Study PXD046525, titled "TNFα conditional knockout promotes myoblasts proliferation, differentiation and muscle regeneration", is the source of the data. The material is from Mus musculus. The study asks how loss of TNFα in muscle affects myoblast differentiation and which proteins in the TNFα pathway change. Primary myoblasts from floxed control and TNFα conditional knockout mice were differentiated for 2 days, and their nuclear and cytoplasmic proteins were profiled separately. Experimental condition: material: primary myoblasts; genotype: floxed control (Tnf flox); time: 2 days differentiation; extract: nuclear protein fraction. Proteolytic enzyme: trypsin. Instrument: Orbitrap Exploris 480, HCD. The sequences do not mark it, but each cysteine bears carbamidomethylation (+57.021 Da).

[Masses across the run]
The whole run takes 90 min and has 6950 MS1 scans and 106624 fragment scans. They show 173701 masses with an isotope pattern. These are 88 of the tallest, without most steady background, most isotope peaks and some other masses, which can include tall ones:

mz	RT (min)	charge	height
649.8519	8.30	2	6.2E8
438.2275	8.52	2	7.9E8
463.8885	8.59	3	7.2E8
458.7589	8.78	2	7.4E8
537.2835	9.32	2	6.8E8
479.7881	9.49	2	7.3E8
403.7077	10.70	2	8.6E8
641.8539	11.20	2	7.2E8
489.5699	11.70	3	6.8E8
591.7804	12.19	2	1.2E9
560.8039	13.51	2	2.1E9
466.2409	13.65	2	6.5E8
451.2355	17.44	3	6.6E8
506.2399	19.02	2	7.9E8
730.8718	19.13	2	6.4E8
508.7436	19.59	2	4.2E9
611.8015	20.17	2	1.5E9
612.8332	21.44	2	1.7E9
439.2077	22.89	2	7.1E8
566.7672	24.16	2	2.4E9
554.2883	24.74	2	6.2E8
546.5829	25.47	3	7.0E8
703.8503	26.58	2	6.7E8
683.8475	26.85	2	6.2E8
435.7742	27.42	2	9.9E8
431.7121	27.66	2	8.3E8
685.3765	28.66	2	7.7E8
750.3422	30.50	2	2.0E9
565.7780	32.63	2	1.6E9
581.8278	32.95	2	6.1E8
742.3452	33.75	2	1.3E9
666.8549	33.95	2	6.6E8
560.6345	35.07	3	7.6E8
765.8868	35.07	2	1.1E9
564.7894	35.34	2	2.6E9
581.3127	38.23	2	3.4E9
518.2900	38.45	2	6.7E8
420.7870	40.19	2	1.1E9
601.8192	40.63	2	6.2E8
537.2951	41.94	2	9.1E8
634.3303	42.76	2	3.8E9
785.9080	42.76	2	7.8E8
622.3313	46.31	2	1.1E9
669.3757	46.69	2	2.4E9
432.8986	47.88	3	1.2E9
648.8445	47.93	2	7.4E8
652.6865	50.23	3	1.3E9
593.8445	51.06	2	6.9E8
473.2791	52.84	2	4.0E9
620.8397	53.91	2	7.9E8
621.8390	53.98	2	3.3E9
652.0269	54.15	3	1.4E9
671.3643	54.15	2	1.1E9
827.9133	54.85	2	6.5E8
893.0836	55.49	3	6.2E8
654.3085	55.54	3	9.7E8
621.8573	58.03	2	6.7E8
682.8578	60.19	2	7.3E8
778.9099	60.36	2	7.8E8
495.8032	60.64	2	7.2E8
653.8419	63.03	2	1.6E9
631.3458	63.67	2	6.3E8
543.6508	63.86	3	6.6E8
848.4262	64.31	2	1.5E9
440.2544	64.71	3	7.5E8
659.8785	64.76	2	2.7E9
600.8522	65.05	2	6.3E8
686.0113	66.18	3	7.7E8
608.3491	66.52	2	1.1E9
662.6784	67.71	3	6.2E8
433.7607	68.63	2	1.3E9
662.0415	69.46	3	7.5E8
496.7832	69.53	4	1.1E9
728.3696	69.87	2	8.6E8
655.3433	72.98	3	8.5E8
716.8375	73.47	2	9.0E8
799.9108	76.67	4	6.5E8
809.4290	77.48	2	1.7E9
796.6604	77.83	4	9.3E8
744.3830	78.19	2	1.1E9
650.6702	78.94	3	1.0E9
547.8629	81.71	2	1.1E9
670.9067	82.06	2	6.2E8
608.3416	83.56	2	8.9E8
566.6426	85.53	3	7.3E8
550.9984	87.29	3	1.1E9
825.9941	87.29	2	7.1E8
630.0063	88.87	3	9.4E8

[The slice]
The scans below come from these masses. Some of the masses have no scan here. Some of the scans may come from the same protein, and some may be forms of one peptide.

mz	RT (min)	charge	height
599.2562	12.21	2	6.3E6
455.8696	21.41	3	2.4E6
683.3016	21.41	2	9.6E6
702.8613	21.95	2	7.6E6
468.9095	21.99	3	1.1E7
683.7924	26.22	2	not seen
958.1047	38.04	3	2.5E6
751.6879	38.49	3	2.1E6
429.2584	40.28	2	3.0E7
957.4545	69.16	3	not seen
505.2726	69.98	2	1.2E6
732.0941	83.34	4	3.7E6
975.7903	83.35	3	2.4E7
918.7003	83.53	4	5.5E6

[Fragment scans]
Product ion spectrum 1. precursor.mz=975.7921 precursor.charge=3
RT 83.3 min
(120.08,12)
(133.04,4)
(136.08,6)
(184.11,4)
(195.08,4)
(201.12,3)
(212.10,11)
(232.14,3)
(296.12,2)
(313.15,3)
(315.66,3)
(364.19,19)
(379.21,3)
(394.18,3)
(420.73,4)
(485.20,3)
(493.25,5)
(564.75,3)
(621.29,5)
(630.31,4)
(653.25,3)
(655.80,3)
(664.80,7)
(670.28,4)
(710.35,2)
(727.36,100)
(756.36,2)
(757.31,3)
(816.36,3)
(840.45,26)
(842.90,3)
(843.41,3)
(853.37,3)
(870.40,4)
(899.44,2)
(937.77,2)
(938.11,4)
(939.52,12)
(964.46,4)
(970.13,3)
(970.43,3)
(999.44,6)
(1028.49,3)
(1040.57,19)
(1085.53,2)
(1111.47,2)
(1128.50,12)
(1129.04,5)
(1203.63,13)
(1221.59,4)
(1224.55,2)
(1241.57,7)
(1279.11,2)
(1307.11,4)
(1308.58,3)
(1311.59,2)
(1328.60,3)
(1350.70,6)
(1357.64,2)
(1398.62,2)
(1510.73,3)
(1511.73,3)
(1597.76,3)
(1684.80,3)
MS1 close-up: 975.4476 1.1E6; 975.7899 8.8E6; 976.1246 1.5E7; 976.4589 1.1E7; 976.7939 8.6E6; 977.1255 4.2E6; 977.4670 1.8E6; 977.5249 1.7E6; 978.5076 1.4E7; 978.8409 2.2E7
Candidates, best first:
1. NPTGDGQSLEELSSCFYTVIPHNFGR, probability 0.98
Protein: Protein mono-ADP-ribosyltransferase PARP3 (Parp3, Q3ULW8)
Explained peaks:
y2: 232.14
y3: 379.21
y4: 493.25
y5: 630.31
y5++: 315.66
y6: 727.36
y6++: 364.19
y7: 840.45
y7++: 420.73
y8: 939.52
y9: 1040.57
y10: 1203.63
y11: 1350.70
y12: 1510.73
y13: 1597.76
y14: 1684.80
y14++: 842.90
y15++: 899.44
y17++: 1028.49
y23++: 1307.11
y24++: 1357.64
b2: 212.10
b3: 313.15
b5: 485.20
b7: 670.28
b8: 757.31
b9: 870.40
b10: 999.44
b12: 1241.57
b13: 1328.60
b2-NH3: 195.08
b3-NH3: 296.12
b7-NH3: 653.25
b9-NH3: 853.37
b12-NH3: 1224.55
b14-NH3: 1398.62
a2: 184.11
int SL: 201.12
imm(F): 120.08
imm(C(cam)): 133.04
imm(Y): 136.08
y14++ iso1: 843.41
y12 iso1: 1511.73

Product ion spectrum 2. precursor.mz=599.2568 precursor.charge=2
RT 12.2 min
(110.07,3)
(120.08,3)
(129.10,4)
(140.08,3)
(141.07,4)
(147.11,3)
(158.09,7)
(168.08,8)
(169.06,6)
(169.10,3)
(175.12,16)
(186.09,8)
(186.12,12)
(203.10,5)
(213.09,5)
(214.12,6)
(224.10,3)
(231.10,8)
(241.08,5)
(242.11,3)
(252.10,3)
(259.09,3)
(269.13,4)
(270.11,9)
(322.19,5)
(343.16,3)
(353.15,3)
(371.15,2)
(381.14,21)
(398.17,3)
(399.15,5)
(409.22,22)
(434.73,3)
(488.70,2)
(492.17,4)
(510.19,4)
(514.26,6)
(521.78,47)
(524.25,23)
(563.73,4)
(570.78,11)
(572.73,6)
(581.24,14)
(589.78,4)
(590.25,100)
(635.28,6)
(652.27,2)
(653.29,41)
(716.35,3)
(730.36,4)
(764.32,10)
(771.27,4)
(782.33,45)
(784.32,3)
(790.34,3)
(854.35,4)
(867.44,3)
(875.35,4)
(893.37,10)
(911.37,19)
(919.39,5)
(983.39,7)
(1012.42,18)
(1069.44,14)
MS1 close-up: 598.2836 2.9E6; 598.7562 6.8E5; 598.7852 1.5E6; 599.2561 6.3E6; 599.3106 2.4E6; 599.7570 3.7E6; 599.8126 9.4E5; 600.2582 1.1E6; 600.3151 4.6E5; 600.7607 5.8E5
Candidates, best first:
1. QGTEEEDSFR, probability 0.99
Protein: Protein mono-ADP-ribosyltransferase PARP3 (Parp3, Q3ULW8)
Explained peaks:
y1: 175.12
y2: 322.19
y3: 409.22
y4: 524.25
y5: 653.29
y6: 782.33
y7: 911.37
y8: 1012.42
y9: 1069.44
b2: 186.09
y5-H2O: 635.28
y6-H2O: 764.32
y7-H2O: 893.37
b2-H2O: 168.08
b2-NH3: 169.06
b3-H2O: 269.13
b3-NH3: 270.11
b4-H2O: 398.17
b4-NH3: 399.15
a2: 158.09
p-H2O++: 590.25
int TE-CO: 203.10
int TE-H2O: 213.09
int TE: 231.10
int EE-H2O: 241.08
int EE: 259.09
imm(F): 120.08

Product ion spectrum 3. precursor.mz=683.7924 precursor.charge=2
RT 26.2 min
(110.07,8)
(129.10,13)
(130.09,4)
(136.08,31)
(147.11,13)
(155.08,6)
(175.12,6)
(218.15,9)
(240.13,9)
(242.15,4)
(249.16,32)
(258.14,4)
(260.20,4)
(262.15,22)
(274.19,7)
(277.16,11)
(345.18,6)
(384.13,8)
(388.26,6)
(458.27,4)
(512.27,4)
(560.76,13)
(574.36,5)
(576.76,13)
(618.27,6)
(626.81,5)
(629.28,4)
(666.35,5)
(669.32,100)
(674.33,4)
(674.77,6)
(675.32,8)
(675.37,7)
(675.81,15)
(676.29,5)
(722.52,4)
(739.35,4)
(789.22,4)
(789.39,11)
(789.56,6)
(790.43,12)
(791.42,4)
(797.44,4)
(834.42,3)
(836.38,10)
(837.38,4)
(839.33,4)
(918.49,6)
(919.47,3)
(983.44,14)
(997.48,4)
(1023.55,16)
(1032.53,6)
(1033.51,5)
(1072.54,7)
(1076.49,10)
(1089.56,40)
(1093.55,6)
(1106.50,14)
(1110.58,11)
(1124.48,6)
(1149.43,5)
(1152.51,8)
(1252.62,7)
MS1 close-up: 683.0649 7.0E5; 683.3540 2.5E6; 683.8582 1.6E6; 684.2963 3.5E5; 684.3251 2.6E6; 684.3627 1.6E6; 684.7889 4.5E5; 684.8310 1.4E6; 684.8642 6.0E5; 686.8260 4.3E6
Candidates, best first:
1. MN[Deamidated]HFTCLEDAK, probability 0.90
Protein: Protein mono-ADP-ribosyltransferase PARP3 (Parp3, Q3ULW8)
Explained peaks:
y1: 147.11
y2: 218.15
y7: 836.38
y8: 983.44
y9++: 560.76
y10++: 618.27
b3: 384.13
b9: 1149.43
y1-H2O: 129.10
y1-NH3: 130.09
imm(H): 110.07

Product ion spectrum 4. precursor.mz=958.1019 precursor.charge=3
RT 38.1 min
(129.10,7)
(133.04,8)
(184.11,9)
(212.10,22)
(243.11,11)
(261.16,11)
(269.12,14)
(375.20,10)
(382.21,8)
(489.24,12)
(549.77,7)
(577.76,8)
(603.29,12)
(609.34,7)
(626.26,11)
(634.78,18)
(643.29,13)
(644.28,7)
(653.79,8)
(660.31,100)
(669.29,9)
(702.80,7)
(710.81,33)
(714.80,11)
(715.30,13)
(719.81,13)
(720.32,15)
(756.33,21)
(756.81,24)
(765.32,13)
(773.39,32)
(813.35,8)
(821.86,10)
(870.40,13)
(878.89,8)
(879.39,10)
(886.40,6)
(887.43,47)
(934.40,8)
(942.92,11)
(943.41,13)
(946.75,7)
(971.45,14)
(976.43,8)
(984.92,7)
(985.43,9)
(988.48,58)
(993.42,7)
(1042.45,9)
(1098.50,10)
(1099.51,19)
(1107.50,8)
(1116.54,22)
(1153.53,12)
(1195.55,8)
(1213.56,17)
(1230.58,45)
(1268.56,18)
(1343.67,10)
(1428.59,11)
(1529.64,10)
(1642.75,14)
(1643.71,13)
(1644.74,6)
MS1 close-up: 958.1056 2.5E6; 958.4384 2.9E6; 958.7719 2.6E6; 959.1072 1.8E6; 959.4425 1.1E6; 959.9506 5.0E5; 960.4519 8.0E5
Candidates, best first:
1. NPGIQVHEDYDCTLNQTNIGNNNNK, probability 0.99
Protein: Protein mono-ADP-ribosyltransferase PARP3 (Parp3, Q3ULW8)
Explained peaks:
y2: 261.16
y3: 375.20
y4: 489.24
y5: 603.29
y6: 660.31
y7: 773.39
y8: 887.43
y9: 988.48
y10: 1116.54
y11: 1230.58
y12: 1343.67
b2: 212.10
b3: 269.12
b4: 382.21
b6: 609.34
b10: 1153.53
b11: 1268.56
b11++: 634.78
b12: 1428.59
b12++: 714.80
b13: 1529.64
b13++: 765.32
b14++: 821.86
b15++: 878.89
b16++: 942.92
y1-H2O: 129.10
y9-NH3: 971.45
y10-NH3: 1099.51
y10-H2O++: 549.77
y11-NH3: 1213.56
b11-NH3++: 626.26
b13-NH3++: 756.81
b14-NH3++: 813.35
b16-NH3++: 934.40
b17-NH3++: 984.92
a2: 184.11
int NQ: 243.11
imm(C(cam)): 133.04
b12++ iso1: 715.30
b15++ iso1: 879.39
b17-NH3++ iso1: 985.43

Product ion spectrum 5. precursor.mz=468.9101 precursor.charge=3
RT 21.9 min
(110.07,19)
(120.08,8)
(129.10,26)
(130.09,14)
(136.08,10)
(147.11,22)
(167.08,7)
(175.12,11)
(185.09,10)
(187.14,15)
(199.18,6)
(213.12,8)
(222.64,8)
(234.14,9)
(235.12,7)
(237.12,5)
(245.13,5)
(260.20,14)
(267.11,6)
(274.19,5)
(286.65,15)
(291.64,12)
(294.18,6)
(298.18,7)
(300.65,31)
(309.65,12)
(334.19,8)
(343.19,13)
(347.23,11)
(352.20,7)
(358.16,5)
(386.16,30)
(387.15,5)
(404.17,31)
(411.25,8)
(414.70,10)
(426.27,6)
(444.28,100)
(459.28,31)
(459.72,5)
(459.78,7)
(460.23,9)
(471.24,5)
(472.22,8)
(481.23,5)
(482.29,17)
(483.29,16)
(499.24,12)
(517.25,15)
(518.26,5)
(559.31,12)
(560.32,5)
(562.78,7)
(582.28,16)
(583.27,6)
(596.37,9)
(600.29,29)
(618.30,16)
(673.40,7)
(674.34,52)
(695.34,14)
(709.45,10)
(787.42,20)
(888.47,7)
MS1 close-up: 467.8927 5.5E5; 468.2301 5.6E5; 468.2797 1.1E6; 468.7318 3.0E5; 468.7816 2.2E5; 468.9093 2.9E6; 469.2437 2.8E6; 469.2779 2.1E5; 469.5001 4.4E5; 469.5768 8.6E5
Candidates, best first:
1. EHHITIDDPSLK, probability 0.99
Protein: Protein mono-ADP-ribosyltransferase PARP3 (Parp3, Q3ULW8)
Explained peaks:
y1: 147.11
y2: 260.20
y3: 347.23
y4: 444.28
y4++: 222.64
y5: 559.31
y6: 674.34
y7: 787.42
y8: 888.47
b2: 267.11
b3: 404.17
b4: 517.25
b5: 618.30
b5++: 309.65
b8++: 481.23
y1-H2O: 129.10
y1-NH3: 130.09
y4-H2O: 426.27
b3-H2O: 386.16
b4-H2O: 499.24
b5-H2O: 600.29
b5-H2O++: 300.65
b7-H2O++: 414.70
b8-H2O++: 472.22
int PS-H2O: 167.08
int PS: 185.09
int PSL: 298.18
int HIT-H2O: 334.19
int HIT: 352.20
imm(H): 110.07

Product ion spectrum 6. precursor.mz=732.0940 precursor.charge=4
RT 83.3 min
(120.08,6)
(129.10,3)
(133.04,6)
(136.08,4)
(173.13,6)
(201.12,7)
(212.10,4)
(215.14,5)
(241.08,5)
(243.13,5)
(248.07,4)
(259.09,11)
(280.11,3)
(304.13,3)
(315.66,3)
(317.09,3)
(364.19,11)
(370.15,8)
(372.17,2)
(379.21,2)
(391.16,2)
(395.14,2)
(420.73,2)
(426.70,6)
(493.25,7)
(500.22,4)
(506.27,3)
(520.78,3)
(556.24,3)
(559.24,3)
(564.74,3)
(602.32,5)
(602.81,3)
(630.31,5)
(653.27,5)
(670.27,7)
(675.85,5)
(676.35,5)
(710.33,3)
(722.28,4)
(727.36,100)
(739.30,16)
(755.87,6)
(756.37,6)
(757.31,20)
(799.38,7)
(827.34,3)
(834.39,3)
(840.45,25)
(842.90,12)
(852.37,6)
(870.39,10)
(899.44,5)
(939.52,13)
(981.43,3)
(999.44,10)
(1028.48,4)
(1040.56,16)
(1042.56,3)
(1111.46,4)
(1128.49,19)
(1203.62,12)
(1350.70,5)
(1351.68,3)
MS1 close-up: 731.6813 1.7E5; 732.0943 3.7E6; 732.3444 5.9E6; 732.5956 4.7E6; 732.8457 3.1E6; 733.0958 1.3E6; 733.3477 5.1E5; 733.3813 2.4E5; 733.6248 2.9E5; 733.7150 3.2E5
Same neutral mass as scan 1, at another charge and at about the same time. The peaks in common include scan 1's y7++, y8, y9, y10, y11, y14++, y15++ and y17++.
Candidates, best first:
1. NPTGDGQSLEELSSCFYTVIPHNFGR, probability 0.95
Protein: Protein mono-ADP-ribosyltransferase PARP3 (Parp3, Q3ULW8)
Explained peaks:
y3: 379.21
y4: 493.25
y5: 630.31
y5++: 315.66
y6: 727.36
y6++: 364.19
y7: 840.45
y7++: 420.73
y8: 939.52
y9: 1040.56
y9++: 520.78
y10: 1203.62
y10++: 602.32
y11: 1350.70
y11++: 675.85
y12++: 755.87
y13++: 799.38
y14++: 842.90
y15++: 899.44
y17++: 1028.48
b2: 212.10
b7: 670.27
b8: 757.31
b9: 870.39
b10: 999.44
b11: 1128.49
y6-NH3: 710.33
y14-NH3++: 834.39
b8-H2O: 739.30
b9-H2O: 852.37
b10-H2O: 981.43
b11-NH3: 1111.46
int SL-CO: 173.13
int SL: 201.12
int LE-CO: 215.14
int EE-H2O: 241.08
int LE: 243.13
int SC: 248.07
int EE: 259.09
int LEE: 372.17
int SCF: 395.14
imm(F): 120.08
imm(C(cam)): 133.04
imm(Y): 136.08
y11++ iso1: 676.35

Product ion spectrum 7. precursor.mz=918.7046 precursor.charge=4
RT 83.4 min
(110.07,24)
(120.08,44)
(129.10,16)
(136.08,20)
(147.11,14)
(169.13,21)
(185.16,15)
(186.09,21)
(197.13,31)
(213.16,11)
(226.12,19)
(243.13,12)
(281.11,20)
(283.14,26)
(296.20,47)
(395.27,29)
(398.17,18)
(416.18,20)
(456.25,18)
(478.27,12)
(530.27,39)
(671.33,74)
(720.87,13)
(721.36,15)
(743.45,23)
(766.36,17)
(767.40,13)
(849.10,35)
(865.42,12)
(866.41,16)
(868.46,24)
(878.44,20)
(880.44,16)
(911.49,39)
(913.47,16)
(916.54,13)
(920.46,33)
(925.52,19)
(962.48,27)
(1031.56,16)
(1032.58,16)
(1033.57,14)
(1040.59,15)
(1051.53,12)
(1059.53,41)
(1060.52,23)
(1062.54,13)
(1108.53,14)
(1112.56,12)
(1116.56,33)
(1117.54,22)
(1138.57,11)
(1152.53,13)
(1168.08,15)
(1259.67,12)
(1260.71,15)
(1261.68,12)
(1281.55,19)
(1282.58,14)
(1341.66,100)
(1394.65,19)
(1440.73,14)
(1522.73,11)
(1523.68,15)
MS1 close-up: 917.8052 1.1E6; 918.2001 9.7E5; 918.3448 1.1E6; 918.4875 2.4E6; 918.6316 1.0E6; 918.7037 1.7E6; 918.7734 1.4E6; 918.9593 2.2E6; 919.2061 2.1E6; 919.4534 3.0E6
Candidates, best first:
1. GQTEPDPAQDIELELDGQPVVVPQGPPVQCPSFK, probability 0.90
Protein: Protein mono-ADP-ribosyltransferase PARP3 (Parp3, Q3ULW8)
Explained peaks:
y1: 147.11
y4: 478.27
y6: 766.36
y7: 865.42
y8: 962.48
y9: 1059.53
y9++: 530.27
y10: 1116.56
y12: 1341.66
y12++: 671.33
y13: 1440.73
y13++: 720.87
y16++: 868.46
b2: 186.09
b4: 416.18
b11: 1152.53
b12: 1281.55
b13: 1394.65
b14: 1523.68
y1-H2O: 129.10
b4-H2O: 398.17
int PV-CO: 169.13
int PV: 197.13
int QP: 226.12
int IE: 243.13
int GQP: 283.14
int PVV: 296.20
int PVVV: 395.27
imm(F): 120.08
y13++ iso1: 721.36

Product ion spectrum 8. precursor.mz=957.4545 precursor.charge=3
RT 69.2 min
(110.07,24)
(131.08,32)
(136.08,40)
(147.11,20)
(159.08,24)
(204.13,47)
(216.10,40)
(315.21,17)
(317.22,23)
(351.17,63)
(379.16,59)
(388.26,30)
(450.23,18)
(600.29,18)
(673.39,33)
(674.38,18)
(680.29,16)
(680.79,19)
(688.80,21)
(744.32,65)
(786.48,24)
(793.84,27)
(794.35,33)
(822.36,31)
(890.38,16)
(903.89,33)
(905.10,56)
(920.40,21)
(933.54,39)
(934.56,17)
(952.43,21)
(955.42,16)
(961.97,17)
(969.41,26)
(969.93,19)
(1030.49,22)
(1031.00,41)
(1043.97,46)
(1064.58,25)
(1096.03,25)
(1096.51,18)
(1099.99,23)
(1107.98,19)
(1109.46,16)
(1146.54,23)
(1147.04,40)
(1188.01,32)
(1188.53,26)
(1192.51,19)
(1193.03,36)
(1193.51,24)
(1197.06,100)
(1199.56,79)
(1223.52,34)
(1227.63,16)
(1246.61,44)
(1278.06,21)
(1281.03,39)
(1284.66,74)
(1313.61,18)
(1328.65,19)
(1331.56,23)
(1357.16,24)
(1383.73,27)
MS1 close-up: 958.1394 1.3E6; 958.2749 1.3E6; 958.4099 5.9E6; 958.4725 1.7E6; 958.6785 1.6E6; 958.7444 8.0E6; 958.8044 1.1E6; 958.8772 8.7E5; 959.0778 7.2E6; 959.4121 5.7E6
Candidates, best first:
1. SAGYVTTMHCGGHQVGYMFLGEVALGK, probability 0.99
Protein: Protein mono-ADP-ribosyltransferase PARP3 (Parp3, Q3ULW8)
Explained peaks:
y1: 147.11
y2: 204.13
y3: 317.22
y4: 388.26
y7: 673.39
y8: 786.48
y9: 933.54
y10: 1064.58
y11: 1227.63
y12: 1284.66
y13: 1383.73
y18++: 961.97
y19++: 1030.49
y20++: 1096.03
y21++: 1146.54
y22++: 1197.06
y23++: 1246.61
b2: 159.08
b3: 216.10
b4: 379.16
b13++: 680.29
b14++: 744.32
b15++: 793.84
b16++: 822.36
b17++: 903.89
b18++: 969.41
b22++: 1192.51
y22-NH3++: 1188.53
a2: 131.08
a4: 351.17
imm(H): 110.07
imm(Y): 136.08
b13++ iso1: 680.79
b15++ iso1: 794.35
y19++ iso1: 1031.00
y21++ iso1: 1147.04

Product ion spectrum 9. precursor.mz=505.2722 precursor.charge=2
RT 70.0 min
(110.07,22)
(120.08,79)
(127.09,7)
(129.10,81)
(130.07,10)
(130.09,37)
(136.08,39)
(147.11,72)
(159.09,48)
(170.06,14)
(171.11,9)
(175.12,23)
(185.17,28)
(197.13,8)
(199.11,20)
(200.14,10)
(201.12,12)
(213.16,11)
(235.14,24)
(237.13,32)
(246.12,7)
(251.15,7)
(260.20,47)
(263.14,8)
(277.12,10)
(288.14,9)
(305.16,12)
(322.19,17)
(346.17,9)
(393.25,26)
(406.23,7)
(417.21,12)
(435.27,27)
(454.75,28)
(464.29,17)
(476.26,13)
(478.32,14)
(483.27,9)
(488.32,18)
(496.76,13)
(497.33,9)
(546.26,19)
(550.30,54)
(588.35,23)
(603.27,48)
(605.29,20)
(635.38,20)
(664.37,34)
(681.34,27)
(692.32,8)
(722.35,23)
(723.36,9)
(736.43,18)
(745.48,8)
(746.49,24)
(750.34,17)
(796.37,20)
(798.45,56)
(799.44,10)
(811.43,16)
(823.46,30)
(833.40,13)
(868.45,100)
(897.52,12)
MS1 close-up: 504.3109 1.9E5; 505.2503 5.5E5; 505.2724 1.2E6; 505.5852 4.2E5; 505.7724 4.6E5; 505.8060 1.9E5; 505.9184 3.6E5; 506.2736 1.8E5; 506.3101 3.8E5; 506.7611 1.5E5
Candidates, best first:
1. WSTFLDLK, probability 0.99
Protein: Uncharacterized protein C4orf54 homolog (E0CYV9)
Explained peaks:
y1: 147.11
y2: 260.20
y4: 488.32
y5: 635.38
y6: 736.43
y7: 823.46
b6: 750.34
y1-H2O: 129.10
y1-NH3: 130.09
a2: 246.12
a6: 722.35
p-NH3++: 496.76
imm(F): 120.08
imm(W): 159.09

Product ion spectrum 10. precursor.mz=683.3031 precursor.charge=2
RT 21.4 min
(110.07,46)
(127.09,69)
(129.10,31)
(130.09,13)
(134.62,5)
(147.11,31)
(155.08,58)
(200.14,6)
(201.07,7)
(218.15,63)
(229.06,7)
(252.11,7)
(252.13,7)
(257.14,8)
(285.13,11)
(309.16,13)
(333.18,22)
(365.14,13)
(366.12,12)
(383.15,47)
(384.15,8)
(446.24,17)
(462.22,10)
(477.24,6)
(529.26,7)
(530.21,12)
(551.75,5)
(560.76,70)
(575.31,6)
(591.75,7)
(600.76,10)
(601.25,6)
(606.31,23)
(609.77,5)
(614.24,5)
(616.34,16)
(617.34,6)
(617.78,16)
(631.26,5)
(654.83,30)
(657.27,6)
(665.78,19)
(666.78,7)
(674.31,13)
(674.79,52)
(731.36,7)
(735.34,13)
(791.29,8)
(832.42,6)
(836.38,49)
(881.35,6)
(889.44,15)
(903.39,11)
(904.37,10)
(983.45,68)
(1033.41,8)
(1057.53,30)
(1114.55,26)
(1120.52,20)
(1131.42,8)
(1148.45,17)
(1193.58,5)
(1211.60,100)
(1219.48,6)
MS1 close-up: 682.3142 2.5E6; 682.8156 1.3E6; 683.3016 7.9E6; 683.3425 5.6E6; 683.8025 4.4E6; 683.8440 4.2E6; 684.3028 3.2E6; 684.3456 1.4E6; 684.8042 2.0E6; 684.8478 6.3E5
Relative to scan 3, this peptide measures about 0.98 Da lighter. Shared peaks include scan 3's y1, y2, y7, y8 and y9++. Moved by the same mass, divided by the ion's charge: scan 3's b3 to 383.15, b9 to 1148.45, y10++ to 617.78.
Candidates, best first:
1. MNHFTCLEDAK, probability 0.99
Protein: Protein mono-ADP-ribosyltransferase PARP3 (Parp3, Q3ULW8)
Explained peaks:
y1: 147.11
y2: 218.15
y3: 333.18
y4: 462.22
y5: 575.31
y6: 735.34
y7: 836.38
y8: 983.45
y9: 1120.52
y9++: 560.76
y10++: 617.78
b3: 383.15
b4: 530.21
b5: 631.26
b6: 791.29
b7: 904.37
b8: 1033.41
b9: 1148.45
b10: 1219.48
y1-H2O: 129.10
y1-NH3: 130.09
y2-H2O: 200.14
y9-H2O++: 551.75
b2-NH3: 229.06
b3-H2O: 365.14
b3-NH3: 366.12
b5-NH3: 614.24
b9-NH3: 1131.42
b10-H2O++: 601.25
p-NH3++: 674.79
int NH: 252.11
int HF-CO: 257.14
int HF: 285.13
imm(H): 110.07

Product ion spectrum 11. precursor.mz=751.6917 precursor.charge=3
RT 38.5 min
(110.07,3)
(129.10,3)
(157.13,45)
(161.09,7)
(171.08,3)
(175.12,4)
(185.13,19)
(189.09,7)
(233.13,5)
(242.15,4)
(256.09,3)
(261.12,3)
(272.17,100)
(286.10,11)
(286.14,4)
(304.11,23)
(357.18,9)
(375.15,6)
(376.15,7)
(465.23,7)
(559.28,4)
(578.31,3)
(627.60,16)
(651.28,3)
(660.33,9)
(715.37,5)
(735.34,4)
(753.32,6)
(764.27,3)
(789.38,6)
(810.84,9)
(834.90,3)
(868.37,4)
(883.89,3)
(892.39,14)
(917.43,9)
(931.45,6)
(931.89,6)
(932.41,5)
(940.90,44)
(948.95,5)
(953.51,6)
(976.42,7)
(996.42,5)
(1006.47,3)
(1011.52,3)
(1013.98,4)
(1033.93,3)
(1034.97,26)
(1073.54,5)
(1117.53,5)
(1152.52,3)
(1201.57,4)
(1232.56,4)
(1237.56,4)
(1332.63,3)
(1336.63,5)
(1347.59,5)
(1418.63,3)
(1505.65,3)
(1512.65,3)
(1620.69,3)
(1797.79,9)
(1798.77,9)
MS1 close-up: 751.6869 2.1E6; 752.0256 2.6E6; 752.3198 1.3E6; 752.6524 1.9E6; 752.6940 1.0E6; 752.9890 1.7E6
Candidates, best first:
1. ALGDIDAQHMQGVQETATDPR, probability 0.99
Protein: Isoform 3 of Hyccin (Hycc1, Q6P9N1-3) (or a close relative)
Explained peaks:
y1: 175.12
y2: 272.17
y5: 559.28
y6: 660.33
y7: 789.38
y8: 917.43
y10: 1073.54
y11: 1201.57
y12: 1332.63
y13++: 735.34
y15++: 834.90
y16++: 892.39
y17++: 948.95
y18++: 1006.47
y19++: 1034.97
b2: 185.13
b3: 242.15
b4: 357.18
b12: 1237.56
b13: 1336.63
y16-NH3++: 883.89
a2: 157.13
int LGD: 286.14
imm(H): 110.07
Probably co-isolated: TSDAPYDSADDWSEHISSSGK, 3+, precursor 752.32. Ions: b2 189.09, b3 304.11, b4 375.15, y5 465.23, y6 578.31, y7 715.37, y9 931.45, y10 1117.53, y11 1232.56, y12 1347.59, y13 1418.63, y14 1505.65, y15 1620.69

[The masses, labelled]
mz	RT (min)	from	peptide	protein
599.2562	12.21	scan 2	QGTEEEDSFR	Parp3
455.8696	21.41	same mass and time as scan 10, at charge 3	MNHFTCLEDAK	Parp3
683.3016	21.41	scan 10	MNHFTCLEDAK	Parp3
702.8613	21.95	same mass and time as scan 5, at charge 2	EHHITIDDPSLK	Parp3
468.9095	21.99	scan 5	EHHITIDDPSLK	Parp3
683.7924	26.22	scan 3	MN[Deamidated]HFTCLEDAK	Parp3
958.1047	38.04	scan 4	NPGIQVHEDYDCTLNQTNIGNNNNK	Parp3
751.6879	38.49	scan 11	ALGDIDAQHMQGVQETATDPR	Hycc1 (or a close relative)
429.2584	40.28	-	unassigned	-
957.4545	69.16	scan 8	SAGYVTTMHCGGHQVGYMFLGEVALGK	Parp3
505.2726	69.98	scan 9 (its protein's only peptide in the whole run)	WSTFLDLK	Uncharacterized protein C4orf54 homolog (E0CYV9) (rests on one peptide)
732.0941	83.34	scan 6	NPTGDGQSLEELSSCFYTVIPHNFGR	Parp3
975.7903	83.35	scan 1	NPTGDGQSLEELSSCFYTVIPHNFGR	Parp3
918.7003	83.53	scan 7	GQTEPDPAQDIELELDGQPVVVPQGPPVQCPSFK	Parp3

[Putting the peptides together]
- Scans 1, 2, 3, 4, 5, 6, 7, 8 and 10: 7 peptides of Protein mono-ADP-ribosyltransferase PARP3 (Parp3, Q3ULW8). These scans cover residues 19-28, 55-79, 109-119, 241-266, 422-460 and 473-506 of its 533 residues.